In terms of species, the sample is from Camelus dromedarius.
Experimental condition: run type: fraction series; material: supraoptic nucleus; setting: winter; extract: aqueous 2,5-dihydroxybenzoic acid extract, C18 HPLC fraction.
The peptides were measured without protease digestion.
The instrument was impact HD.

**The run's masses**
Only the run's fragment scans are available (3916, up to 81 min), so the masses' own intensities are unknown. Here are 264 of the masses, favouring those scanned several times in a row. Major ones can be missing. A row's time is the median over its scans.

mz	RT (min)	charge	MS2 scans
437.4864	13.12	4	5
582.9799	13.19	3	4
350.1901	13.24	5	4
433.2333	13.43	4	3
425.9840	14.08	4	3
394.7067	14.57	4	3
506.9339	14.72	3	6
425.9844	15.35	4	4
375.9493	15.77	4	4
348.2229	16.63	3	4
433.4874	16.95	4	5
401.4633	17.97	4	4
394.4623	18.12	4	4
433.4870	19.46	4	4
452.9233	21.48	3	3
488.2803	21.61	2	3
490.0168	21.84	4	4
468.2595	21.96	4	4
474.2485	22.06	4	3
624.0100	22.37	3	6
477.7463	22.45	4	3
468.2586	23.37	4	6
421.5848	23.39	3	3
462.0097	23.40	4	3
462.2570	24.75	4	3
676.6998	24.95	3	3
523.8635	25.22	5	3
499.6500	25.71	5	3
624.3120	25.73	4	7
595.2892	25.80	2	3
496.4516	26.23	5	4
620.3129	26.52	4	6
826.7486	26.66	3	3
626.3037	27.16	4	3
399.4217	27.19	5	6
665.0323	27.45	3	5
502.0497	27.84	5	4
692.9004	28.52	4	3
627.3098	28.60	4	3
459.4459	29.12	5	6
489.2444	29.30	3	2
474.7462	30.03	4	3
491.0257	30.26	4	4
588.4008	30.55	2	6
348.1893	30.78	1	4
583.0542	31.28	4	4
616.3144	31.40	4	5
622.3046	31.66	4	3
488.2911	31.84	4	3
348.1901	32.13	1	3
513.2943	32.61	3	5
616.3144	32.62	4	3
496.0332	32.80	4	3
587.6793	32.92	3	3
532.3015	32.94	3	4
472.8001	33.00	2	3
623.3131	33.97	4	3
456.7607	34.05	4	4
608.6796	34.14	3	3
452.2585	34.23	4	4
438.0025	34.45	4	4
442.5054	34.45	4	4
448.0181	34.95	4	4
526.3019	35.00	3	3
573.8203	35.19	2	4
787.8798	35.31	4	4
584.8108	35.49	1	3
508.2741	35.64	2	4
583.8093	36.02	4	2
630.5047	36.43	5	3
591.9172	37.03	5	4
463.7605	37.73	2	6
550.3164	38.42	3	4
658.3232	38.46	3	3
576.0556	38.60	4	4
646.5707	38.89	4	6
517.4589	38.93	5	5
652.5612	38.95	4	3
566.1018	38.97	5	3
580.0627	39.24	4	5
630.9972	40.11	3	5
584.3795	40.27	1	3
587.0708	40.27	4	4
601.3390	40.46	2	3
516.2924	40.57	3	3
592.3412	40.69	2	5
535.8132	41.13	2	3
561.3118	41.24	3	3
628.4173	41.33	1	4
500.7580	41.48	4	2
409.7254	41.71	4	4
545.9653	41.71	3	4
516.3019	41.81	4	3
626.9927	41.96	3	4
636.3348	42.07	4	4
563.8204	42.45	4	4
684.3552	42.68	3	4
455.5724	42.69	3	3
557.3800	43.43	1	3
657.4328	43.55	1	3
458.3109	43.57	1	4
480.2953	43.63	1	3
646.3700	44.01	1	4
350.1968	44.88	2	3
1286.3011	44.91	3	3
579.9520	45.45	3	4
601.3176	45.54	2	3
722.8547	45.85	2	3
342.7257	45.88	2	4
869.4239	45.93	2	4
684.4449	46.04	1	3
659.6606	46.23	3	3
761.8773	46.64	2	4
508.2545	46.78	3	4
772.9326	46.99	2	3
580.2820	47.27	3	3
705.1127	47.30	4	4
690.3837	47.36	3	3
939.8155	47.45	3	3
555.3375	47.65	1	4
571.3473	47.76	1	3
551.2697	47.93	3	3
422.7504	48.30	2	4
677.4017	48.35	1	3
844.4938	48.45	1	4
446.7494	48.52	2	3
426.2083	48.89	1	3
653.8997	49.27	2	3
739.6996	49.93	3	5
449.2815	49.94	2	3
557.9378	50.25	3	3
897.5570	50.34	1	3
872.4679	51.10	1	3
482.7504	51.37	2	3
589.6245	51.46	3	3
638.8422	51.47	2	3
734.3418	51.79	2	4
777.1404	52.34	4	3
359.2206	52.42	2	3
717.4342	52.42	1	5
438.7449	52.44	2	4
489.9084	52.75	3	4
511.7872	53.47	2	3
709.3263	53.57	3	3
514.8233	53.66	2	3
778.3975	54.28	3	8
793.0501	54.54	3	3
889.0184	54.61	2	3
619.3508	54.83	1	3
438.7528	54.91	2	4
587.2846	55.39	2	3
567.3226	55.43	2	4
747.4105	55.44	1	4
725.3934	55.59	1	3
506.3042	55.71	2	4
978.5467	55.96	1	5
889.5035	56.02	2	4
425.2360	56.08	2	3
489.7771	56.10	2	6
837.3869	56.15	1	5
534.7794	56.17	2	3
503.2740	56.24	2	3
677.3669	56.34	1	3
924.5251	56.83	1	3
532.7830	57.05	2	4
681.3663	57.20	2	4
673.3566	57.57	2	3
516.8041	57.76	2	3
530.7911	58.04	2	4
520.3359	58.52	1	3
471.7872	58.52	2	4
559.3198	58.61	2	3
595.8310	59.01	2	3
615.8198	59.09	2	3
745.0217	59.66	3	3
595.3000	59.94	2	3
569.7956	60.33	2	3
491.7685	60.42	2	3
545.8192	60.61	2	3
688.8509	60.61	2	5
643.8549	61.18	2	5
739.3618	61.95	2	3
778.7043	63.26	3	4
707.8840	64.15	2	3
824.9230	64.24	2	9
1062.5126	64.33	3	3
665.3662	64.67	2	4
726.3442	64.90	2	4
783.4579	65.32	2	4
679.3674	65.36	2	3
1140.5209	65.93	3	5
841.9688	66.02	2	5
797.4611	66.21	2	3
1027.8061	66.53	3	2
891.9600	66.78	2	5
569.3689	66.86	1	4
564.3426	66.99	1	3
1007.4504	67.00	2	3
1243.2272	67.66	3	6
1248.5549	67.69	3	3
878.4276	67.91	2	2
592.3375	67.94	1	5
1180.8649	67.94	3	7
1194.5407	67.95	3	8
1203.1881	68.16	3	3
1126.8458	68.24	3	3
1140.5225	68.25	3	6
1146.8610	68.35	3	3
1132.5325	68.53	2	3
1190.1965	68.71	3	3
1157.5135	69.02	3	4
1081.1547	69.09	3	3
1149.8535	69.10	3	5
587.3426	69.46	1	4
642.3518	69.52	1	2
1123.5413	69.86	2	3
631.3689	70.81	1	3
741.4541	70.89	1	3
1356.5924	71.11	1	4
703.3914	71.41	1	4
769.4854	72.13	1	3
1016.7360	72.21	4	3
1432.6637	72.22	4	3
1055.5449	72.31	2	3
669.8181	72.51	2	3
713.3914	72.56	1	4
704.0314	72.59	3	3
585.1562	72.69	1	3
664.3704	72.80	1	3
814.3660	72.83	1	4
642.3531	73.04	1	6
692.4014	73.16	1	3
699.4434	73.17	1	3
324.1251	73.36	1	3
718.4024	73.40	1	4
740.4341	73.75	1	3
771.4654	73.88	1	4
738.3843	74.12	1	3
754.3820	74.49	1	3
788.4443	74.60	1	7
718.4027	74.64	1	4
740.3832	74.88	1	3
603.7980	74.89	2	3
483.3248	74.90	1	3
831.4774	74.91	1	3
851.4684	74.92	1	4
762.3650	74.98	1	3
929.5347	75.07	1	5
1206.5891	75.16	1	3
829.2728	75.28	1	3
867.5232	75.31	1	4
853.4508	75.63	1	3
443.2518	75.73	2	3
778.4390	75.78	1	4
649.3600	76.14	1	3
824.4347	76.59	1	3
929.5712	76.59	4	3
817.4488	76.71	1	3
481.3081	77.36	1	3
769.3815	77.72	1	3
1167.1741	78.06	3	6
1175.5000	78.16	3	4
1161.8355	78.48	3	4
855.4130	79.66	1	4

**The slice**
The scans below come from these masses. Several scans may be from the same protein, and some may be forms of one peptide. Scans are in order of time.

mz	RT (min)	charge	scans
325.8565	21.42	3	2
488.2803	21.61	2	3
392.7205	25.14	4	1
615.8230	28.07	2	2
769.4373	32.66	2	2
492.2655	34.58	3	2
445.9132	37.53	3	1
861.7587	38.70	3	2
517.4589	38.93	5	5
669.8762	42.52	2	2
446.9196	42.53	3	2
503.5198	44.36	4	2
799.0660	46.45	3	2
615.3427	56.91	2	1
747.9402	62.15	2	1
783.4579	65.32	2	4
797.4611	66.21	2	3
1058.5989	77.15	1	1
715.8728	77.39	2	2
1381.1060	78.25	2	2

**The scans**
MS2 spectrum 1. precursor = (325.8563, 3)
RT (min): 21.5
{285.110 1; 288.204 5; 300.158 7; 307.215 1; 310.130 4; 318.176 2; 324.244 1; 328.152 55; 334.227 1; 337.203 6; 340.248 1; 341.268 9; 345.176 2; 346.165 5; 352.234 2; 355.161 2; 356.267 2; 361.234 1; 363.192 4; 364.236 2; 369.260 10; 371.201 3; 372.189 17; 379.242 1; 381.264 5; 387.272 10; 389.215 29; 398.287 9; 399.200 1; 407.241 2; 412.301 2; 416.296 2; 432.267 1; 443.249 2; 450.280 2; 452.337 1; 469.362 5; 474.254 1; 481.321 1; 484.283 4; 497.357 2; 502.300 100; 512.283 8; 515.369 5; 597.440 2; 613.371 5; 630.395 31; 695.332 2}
Candidate peptides:
1. HAHKLRVD (90%)
Assigned peaks: 328.152 = b3-H2O, 346.165 = b3, 369.260 = LRV internal, 371.201 = y3-H2O, 372.189 = y3-NH3, 389.215 = y3, 398.287 = KLR internal, 450.280 = AHKL internal, 474.254 = b4, 497.357 = KLRV internal, 502.300 = y4, 613.371 = y5-NH3, 630.395 = y5

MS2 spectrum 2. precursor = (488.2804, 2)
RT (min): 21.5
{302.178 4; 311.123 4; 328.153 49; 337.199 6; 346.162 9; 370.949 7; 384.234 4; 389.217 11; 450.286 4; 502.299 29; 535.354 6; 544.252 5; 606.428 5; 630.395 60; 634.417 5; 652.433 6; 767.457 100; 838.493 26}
The same neutral mass as scan 1, in a different charge state and at about the same time. Recurring here: that scan's b3, y3, y4 and y5.
Candidate peptides:
1. HAHKLRVD (99%)
Assigned peaks: 328.153 = b3-H2O, 337.199 = AHK internal, 346.162 = b3, 384.234 = y6^2, 389.217 = y3, 450.286 = AHKL internal, 502.299 = y4, 630.395 = y5, 767.457 = y6, 838.493 = y7

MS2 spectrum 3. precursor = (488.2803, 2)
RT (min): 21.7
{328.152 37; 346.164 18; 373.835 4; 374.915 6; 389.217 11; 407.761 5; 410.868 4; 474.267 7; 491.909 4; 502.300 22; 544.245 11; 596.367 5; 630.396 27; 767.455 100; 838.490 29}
The same precursor as scan 2 and at about the same time. Recurring here: scan 2's b3, y3, y4, y5, y6 and y7.
Candidate peptides:
1. HAHKLRVD (99%)
Assigned peaks: 328.152 = b3-H2O, 346.164 = b3, 389.217 = y3, 502.300 = y4, 630.396 = y5, 767.455 = y6, 838.490 = y7

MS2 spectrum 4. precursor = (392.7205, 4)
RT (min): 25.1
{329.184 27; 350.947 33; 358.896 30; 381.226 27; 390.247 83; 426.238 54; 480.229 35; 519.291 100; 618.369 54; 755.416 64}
Candidate peptides:
1. PSLQSTAKHVESRK (90%)
Assigned peaks: 329.184 = SLQ internal, 390.247 = y3, 426.238 = b4, 519.291 = y4, 618.369 = y5, 755.416 = y6

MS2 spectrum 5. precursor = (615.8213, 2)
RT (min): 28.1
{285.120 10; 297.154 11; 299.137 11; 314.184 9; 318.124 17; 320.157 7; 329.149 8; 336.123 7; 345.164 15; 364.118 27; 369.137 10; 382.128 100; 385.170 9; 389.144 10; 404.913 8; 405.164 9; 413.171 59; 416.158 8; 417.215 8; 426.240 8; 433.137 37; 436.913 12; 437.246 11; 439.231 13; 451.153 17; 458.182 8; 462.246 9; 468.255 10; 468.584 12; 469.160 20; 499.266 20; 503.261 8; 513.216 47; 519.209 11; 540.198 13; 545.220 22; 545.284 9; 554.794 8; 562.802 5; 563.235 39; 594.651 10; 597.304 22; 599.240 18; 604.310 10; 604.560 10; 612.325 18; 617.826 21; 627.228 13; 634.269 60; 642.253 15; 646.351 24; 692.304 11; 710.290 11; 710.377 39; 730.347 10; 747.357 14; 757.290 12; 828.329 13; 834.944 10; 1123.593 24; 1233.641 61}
Candidate peptides: unassigned

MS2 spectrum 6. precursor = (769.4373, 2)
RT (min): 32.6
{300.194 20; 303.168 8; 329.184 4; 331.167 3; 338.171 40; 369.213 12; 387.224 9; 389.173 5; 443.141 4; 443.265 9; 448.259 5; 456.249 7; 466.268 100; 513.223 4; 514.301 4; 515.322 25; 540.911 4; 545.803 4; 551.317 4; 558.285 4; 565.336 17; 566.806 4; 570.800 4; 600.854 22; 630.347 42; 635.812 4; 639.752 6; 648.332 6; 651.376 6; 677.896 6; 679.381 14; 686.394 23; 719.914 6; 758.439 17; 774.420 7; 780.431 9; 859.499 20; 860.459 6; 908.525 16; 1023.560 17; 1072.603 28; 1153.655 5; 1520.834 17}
Candidate peptides:
1. VLSSKDKTNVKTAF (99%)
Assigned peaks: 300.194 = b3, 303.168 = SSK internal, 338.171 = y3, 369.213 = b4-H2O, 387.224 = b4, 443.265 = KTNV internal, 448.259 = y4-H2O, 466.268 = y4, 515.322 = b5, 565.336 = y5, 600.854 = b11^2, 630.347 = b6, 651.376 = b12^2, 677.896 = b13-H2O^2, 679.381 = y6, 758.439 = b7, 780.431 = y7, 859.499 = b8, 908.525 = y8, 1023.560 = y9, 1072.603 = b10

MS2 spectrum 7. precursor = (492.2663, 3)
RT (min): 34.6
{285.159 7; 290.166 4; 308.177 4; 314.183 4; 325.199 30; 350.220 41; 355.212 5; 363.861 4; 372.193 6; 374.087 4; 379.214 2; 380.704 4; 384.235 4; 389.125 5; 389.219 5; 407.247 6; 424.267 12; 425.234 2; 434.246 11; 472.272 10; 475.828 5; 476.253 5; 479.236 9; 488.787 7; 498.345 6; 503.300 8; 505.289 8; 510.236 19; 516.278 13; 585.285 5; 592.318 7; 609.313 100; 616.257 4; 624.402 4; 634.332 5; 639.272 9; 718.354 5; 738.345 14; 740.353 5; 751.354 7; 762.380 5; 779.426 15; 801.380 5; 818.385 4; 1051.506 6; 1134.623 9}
Candidate peptides: no confident match

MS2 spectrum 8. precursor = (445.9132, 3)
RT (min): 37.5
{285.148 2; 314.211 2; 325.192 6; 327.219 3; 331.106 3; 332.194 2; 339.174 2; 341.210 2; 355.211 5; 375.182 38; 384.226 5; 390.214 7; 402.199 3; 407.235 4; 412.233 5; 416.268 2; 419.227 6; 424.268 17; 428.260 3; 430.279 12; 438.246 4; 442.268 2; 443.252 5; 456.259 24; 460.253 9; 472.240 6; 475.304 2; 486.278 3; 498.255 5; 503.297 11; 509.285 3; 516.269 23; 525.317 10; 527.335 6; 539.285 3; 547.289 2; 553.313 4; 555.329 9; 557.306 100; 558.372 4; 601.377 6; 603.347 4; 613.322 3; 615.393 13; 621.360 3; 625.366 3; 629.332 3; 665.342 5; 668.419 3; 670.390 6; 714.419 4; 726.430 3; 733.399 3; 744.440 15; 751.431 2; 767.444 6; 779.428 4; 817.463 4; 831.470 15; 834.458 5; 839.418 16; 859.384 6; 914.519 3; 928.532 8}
Candidate peptides:
1. ARM[Oxidation]PPPLPARVD (99%)
Assigned peaks: 285.148 = b5^2, 375.182 = b3, 384.226 = y7^2, 390.214 = b7^2, 424.268 = PARV internal, 460.253 = y4, 472.240 = b4, 498.255 = RM[Oxidation]PP internal, 557.306 = y5, 670.390 = y6, 751.431 = a7, 767.444 = y7, 779.428 = b7

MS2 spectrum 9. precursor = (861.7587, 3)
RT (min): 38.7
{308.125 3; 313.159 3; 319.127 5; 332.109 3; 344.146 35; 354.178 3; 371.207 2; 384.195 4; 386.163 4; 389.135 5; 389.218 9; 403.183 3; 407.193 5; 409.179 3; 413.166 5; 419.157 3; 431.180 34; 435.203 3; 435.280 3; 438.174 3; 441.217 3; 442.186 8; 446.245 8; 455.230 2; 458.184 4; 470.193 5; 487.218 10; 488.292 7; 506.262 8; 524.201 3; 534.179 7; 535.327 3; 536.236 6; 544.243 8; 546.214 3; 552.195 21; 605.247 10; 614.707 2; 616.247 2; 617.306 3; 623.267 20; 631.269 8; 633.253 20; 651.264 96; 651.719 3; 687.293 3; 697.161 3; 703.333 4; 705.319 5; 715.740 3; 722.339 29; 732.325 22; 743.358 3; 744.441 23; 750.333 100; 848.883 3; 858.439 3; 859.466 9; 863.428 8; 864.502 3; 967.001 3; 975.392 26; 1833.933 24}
Candidate peptides:
1. VDESGYVPGYKHAGTYDQKVQGGK (90%)
Assigned peaks: 308.125 = SGY internal, 332.109 = DES internal, 344.146 = b3, 371.207 = y4-H2O, 389.135 = DESG internal, 389.218 = y4, 403.183 = a4, 407.193 = SGYV internal, 413.166 = b4-H2O, 431.180 = b4, 446.245 = PGYK internal, 470.193 = b5-H2O, 488.292 = y5, 623.267 = a6, 633.253 = b6-H2O, 651.264 = b6, 722.339 = b14-NH3^2, 732.325 = b7-H2O, 744.441 = y7, 750.333 = b7, 859.466 = y8, 967.001 = y18^2, 1833.933 = y17

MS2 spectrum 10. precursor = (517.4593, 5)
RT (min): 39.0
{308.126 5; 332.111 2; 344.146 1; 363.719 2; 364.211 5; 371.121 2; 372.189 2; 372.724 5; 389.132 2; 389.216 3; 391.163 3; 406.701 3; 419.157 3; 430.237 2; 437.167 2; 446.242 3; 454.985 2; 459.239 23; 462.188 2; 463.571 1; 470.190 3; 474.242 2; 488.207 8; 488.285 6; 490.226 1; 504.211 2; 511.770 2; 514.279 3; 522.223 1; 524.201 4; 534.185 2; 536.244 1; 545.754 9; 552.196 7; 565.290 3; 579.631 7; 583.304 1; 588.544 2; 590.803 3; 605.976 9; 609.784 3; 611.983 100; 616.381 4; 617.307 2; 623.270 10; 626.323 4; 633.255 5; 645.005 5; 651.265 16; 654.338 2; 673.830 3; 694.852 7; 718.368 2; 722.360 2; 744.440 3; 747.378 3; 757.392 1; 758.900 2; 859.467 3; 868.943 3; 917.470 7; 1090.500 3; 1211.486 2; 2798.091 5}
Same neutral mass as scan 9, in a different charge state and at about the same time. The peaks in common include that scan's b3, b6, y4, y5, y7 and y8.
Candidate peptides:
1. VDESGYVPGYKHAGTYDQKVQGGK (99%)
Assigned peaks: 308.126 = SGY internal, 332.111 = DES internal, 344.146 = b3, 364.211 = y7-NH3^2, 372.189 = y4-NH3, 372.724 = y7^2, 389.132 = DESG internal, 389.216 = y4, 430.237 = y8^2, 437.167 = ESGY internal, 446.242 = PGYK internal, 463.571 = y13^3, 470.190 = b5-H2O, 488.285 = y5, 511.770 = y9^2, 579.631 = y16^3, 583.304 = PGYKH internal, 590.803 = y11^2, 611.983 = y17^3, 616.381 = y6, 623.270 = a6, 626.323 = y12^2, 633.255 = b6-H2O, 645.005 = y18^3, 651.265 = b6, 654.338 = PGYKHA internal, 694.852 = y13^2, 718.368 = y20^3, 744.440 = y7, 747.378 = y21^3, 758.900 = y14^2, 859.467 = y8, 868.943 = y16^2, 917.470 = y17^2

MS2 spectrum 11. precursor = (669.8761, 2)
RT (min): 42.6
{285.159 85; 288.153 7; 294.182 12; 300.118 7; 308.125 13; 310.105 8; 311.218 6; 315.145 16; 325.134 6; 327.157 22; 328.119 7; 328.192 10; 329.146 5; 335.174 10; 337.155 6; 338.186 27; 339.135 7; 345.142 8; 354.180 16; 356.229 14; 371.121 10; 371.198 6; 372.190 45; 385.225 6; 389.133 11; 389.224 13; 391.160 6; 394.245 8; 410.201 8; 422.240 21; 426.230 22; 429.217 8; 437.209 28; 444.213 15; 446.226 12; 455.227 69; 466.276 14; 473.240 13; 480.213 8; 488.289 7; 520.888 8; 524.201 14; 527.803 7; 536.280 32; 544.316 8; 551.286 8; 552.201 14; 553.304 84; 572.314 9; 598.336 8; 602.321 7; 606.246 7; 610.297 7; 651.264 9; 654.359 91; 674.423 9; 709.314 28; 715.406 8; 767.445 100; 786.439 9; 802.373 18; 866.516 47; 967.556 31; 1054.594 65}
Candidate peptides:
1. ANVSTVLTSKYR (99%)
Assigned peaks: 285.159 = b3, 338.186 = y2, 354.180 = b4-H2O, 372.190 = b4, 455.227 = b5-H2O, 466.276 = y3, 473.240 = b5, 527.803 = y9^2, 536.280 = y4-NH3, 544.316 = a6, 553.304 = y4, 572.314 = b6, 654.359 = y5, 767.445 = y6, 786.439 = b8, 866.516 = y7, 967.556 = y8, 1054.594 = y9

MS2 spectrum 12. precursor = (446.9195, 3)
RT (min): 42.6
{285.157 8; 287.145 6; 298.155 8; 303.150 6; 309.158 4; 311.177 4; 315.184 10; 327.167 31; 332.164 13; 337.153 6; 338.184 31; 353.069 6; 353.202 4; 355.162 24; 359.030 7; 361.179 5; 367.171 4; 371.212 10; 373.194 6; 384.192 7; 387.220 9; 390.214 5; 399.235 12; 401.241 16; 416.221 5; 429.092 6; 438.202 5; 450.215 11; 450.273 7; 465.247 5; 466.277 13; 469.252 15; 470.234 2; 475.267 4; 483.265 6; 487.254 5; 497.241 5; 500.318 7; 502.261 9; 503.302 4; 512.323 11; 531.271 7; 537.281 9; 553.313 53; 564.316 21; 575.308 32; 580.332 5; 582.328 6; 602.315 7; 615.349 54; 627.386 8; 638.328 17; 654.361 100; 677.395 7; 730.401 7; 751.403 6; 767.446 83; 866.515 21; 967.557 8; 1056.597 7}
Same neutral mass as scan 11, at another charge and at about the same time. Recurring here: scan 11's b3, y2, y3, y4, y5, y6, y7 and y8.
Candidate peptides:
1. ANVSTVLTSKYR (99%)
Assigned peaks: 285.157 = b3, 338.184 = y2, 355.162 = b4-NH3, 401.241 = STVL internal, 466.277 = y3, 553.313 = y4, 654.361 = y5, 767.446 = y6, 866.515 = y7, 967.557 = y8

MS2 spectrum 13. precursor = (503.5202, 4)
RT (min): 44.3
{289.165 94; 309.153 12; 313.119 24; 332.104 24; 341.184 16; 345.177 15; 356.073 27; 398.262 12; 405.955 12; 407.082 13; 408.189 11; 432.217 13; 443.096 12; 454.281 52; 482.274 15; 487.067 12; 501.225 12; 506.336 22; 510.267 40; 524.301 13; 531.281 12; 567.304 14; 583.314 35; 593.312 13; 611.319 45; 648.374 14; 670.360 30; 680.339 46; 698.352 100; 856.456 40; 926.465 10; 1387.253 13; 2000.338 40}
Candidate peptides:
1. [Gln->pyro-Glu]-QIRETSLDTKSVSEGHLK (90%)
Assigned peaks: 345.177 = DTK internal, 454.281 = y4, 482.274 = a4, 510.267 = b4, 593.312 = b5-H2O, 611.319 = b5, 670.360 = y6, 680.339 = b6-H2O, 698.352 = b6, 856.456 = y8, 926.465 = b8

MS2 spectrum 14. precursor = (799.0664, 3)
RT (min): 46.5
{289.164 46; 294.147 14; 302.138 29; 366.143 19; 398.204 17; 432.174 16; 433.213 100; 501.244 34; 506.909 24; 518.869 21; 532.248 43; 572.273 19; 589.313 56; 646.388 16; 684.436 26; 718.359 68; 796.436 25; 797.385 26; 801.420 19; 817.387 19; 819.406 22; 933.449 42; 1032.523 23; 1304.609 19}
Candidate peptides:
1. IYSHYKQATVGDVNTERPGM[Oxidation]L (85%)
2. something unlisted (15%)
Assigned peaks: 433.213 = y4, 501.244 = b4, 589.313 = y5, 718.359 = y6, 819.406 = y7, 933.449 = y8, 1032.523 = y9

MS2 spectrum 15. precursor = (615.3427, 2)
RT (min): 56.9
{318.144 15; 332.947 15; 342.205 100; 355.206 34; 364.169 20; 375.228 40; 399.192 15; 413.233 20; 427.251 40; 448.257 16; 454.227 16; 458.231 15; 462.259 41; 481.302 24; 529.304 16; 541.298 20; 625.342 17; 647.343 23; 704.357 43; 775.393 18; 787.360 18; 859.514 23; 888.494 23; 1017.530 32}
Candidate peptides:
1. VLELAGNASKDL (99%)
Assigned peaks: 342.205 = b3, 375.228 = y3, 462.259 = y4, 647.343 = y6, 704.357 = y7, 775.393 = y8, 888.494 = y9, 1017.530 = y10

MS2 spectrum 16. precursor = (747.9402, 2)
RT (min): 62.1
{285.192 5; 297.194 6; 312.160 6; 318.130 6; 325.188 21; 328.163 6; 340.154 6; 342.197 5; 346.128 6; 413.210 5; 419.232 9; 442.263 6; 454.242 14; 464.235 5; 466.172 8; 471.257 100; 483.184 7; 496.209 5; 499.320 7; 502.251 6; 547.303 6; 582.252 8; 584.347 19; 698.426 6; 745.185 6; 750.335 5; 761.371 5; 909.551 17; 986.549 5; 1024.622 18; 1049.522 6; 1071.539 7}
Candidate peptides:
1. GKVTIAQGGVLPNIQ (90%)
Assigned peaks: 285.192 = b3, 325.188 = LPN internal, 471.257 = y4, 499.320 = b5, 584.347 = y5, 698.426 = b7, 1024.622 = b11

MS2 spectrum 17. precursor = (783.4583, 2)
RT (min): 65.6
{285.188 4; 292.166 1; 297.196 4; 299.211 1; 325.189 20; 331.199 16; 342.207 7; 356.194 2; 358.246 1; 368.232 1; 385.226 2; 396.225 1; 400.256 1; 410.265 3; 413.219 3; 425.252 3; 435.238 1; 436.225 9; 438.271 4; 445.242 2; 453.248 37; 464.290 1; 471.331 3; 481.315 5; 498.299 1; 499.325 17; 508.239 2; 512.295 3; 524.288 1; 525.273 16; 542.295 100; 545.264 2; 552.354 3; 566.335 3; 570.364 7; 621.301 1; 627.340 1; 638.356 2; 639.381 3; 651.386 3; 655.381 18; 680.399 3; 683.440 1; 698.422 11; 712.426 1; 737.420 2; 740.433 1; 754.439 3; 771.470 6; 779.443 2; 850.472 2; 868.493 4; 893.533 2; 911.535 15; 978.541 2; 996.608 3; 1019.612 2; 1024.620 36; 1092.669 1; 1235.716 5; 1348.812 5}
Relative to scan 16, this peptide measures about 71.04 Da heavier. Shared peaks include scan 16's b5, b7 and b11. Shifted by that mass: scan 16's y4 to 542.295 (y5 here), y5 to 655.381 (y6 here).
Candidate peptides:
1. GKVTIAQGGVLPNIQA (99%)
Assigned peaks: 325.189 = LPN internal, 331.199 = y3, 356.194 = NIQ internal, 368.232 = b4-H2O, 438.271 = LPNI internal, 445.242 = y4, 453.248 = PNIQ internal, 471.331 = a5, 481.315 = b5-H2O, 499.325 = b5, 525.273 = y5-NH3, 542.295 = y5, 552.354 = b6-H2O, 570.364 = b6, 638.356 = y6-NH3, 655.381 = y6, 698.422 = b7, 868.493 = y9, 911.535 = b10, 1024.620 = b11, 1235.716 = b13, 1348.812 = b14

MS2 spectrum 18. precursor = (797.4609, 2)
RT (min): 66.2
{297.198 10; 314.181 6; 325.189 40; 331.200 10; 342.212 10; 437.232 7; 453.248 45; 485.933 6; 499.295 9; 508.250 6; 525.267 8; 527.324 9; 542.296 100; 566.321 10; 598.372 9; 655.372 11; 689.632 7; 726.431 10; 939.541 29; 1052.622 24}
Candidate peptides:
1. GRVTIAQGGVLPNIQA (90%)
Assigned peaks: 325.189 = LPN internal, 331.200 = y3, 453.248 = PNIQ internal, 525.267 = y5-NH3, 527.324 = b5, 542.296 = y5, 598.372 = b6, 655.372 = y6, 726.431 = b7, 939.541 = b10, 1052.622 = b11

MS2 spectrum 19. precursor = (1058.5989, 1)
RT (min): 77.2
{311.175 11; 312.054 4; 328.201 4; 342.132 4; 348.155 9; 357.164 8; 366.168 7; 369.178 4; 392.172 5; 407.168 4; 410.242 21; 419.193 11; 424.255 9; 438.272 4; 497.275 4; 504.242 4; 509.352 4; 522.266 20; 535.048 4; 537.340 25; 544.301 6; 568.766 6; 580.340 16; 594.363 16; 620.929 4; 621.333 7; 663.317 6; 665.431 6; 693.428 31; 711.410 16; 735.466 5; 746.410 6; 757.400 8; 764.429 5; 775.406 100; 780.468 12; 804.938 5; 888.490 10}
Candidate peptides:
1. VALPGVGVSM[Oxidation]L (99%)
Assigned peaks: 311.175 = PGVG internal, 366.168 = y3, 410.242 = PGVGV internal, 438.272 = b5, 497.275 = PGVGVS internal, 504.242 = y5-H2O, 522.266 = y5, 537.340 = b6, 594.363 = b7, 621.333 = y6, 693.428 = b8, 711.410 = y8-CH4SO, 757.400 = y8-H2O, 775.406 = y8, 780.468 = b9, 888.490 = y9

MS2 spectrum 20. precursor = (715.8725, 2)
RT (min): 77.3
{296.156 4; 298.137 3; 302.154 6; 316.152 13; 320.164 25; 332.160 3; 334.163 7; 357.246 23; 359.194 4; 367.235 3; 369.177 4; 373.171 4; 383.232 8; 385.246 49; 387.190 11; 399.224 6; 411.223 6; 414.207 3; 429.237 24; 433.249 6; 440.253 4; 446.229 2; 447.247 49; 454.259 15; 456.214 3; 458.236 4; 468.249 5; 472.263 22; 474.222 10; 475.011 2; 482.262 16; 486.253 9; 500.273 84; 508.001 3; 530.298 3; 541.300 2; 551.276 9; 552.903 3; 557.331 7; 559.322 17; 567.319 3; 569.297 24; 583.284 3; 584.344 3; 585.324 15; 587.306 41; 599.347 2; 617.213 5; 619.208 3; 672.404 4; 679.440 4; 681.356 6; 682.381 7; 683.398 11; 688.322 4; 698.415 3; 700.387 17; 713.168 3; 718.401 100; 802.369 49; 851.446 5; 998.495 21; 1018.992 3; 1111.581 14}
Candidate peptides:
1. [Acetyl]-STARTENPVIMGL (90%)
Assigned peaks: 302.154 = y3-H2O, 320.164 = y3, 433.249 = y4, 458.236 = b4, 688.322 = b6, 802.369 = b7, 998.495 = b9, 1111.581 = b10

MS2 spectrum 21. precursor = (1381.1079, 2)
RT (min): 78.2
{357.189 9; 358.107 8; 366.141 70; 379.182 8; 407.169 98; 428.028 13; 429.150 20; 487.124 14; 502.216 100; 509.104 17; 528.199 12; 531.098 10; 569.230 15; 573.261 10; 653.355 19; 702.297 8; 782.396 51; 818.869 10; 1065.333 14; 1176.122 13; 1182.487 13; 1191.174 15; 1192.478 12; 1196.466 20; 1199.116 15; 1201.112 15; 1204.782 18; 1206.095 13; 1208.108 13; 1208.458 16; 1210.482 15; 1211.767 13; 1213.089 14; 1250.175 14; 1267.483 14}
Candidate peptides:
1. AEEPLIEPLM[Oxidation]EPEGESYEEAPQEE (90%)
Assigned peaks: 502.216 = y4, 573.261 = y5, 653.355 = b6, 702.297 = y6, 782.396 = b7, 1192.478 = y10-H2O, 1210.482 = y10

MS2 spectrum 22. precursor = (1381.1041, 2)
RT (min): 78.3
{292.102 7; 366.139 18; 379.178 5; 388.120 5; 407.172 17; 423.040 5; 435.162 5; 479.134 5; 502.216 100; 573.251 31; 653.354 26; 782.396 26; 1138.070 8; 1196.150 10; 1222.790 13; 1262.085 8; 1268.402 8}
Same precursor as scan 21 and at about the same time. Shared peaks include scan 21's b6, b7, y4 and y5.
Candidate peptides:
1. AEEPLIEPLM[Oxidation]EPEGESYEEAPQEE (60%)
2. something unlisted (40%)
Assigned peaks: 502.216 = y4, 573.251 = y5, 653.354 = b6, 782.396 = b7

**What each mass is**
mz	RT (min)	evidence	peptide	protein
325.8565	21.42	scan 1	HAHKLRVD	HBA (or a close relative)
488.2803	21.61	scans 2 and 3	HAHKLRVD	HBA (or a close relative)
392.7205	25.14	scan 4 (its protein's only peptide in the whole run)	PSLQSTAKHVESRK	Protein CDV3-like protein (A0A5N4EJE5) (rests on one peptide)
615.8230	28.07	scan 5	unlabelled	-
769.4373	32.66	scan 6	VLSSKDKTNVKTAF	HBA (or a close relative)
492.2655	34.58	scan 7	unlabelled	-
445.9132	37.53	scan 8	ARM[Oxidation]PPPLPARVD	Glial fibrillary acidic protein (A0A5N4D3W8)
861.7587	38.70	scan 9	VDESGYVPGYKHAGTYDQKVQGGK	Tubulin polymerization-promoting protein (A0A5N4EBN2)
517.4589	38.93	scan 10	VDESGYVPGYKHAGTYDQKVQGGK	Tubulin polymerization-promoting protein (A0A5N4EBN2)
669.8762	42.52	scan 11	ANVSTVLTSKYR	HBA (or a close relative)
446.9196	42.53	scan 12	ANVSTVLTSKYR	HBA (or a close relative)
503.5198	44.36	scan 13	[Gln->pyro-Glu]-QIRETSLDTKSVSEGHLK	Glial fibrillary acidic protein (A0A5N4D3W8)
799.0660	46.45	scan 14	IYSHYKQATVGDVNTERPGM[Oxidation]L	Acyl-CoA-binding protein (A0A5N4E7I5)
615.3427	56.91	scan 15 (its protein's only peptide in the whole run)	VLELAGNASKDL	Histone H2A (A0A5N4DYP7) (rests on one peptide)
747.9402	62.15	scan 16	GKVTIAQGGVLPNIQ	Histone H4 (A0A5N4CQI7)
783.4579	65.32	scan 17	GKVTIAQGGVLPNIQA	Histone H4 (A0A5N4CQI7)
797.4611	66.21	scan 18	GRVTIAQGGVLPNIQA	Histone H2A (A0A5N4ECK2)
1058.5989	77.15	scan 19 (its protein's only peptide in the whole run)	VALPGVGVSM[Oxidation]L	Cytochrome c oxidase subunit (A0A5N4C8C2) (rests on one peptide)
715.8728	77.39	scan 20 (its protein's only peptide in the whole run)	[Acetyl]-STARTENPVIMGL	Probable ATP-dependent RNA helicase DDX6 (A0A5N4C7X0) (rests on one peptide)
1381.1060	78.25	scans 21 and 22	AEEPLIEPLM[Oxidation]EPEGESYEEAPQEE	Beta-synuclein (A0A5N4CLT3)

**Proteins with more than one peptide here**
- Scans 1, 2, 3, 6, 11 and 12: 3 peptides of Hemoglobin subunit alpha (HBA, P63106). These scans cover residues 1-14, 87-94 and 130-141 of its 141 residues.
- Scans 8 and 13: 2 peptides of Glial fibrillary acidic protein (Cadr_000019499, A0A5N4D3W8). These scans cover residues 69-80 and 417-434 of its 461 residues.
- Scans 16 and 17: 2 peptides of Histone H4 (Cadr_000022263, A0A5N4CQI7). These scans cover residues 99-114 of its 308 residues.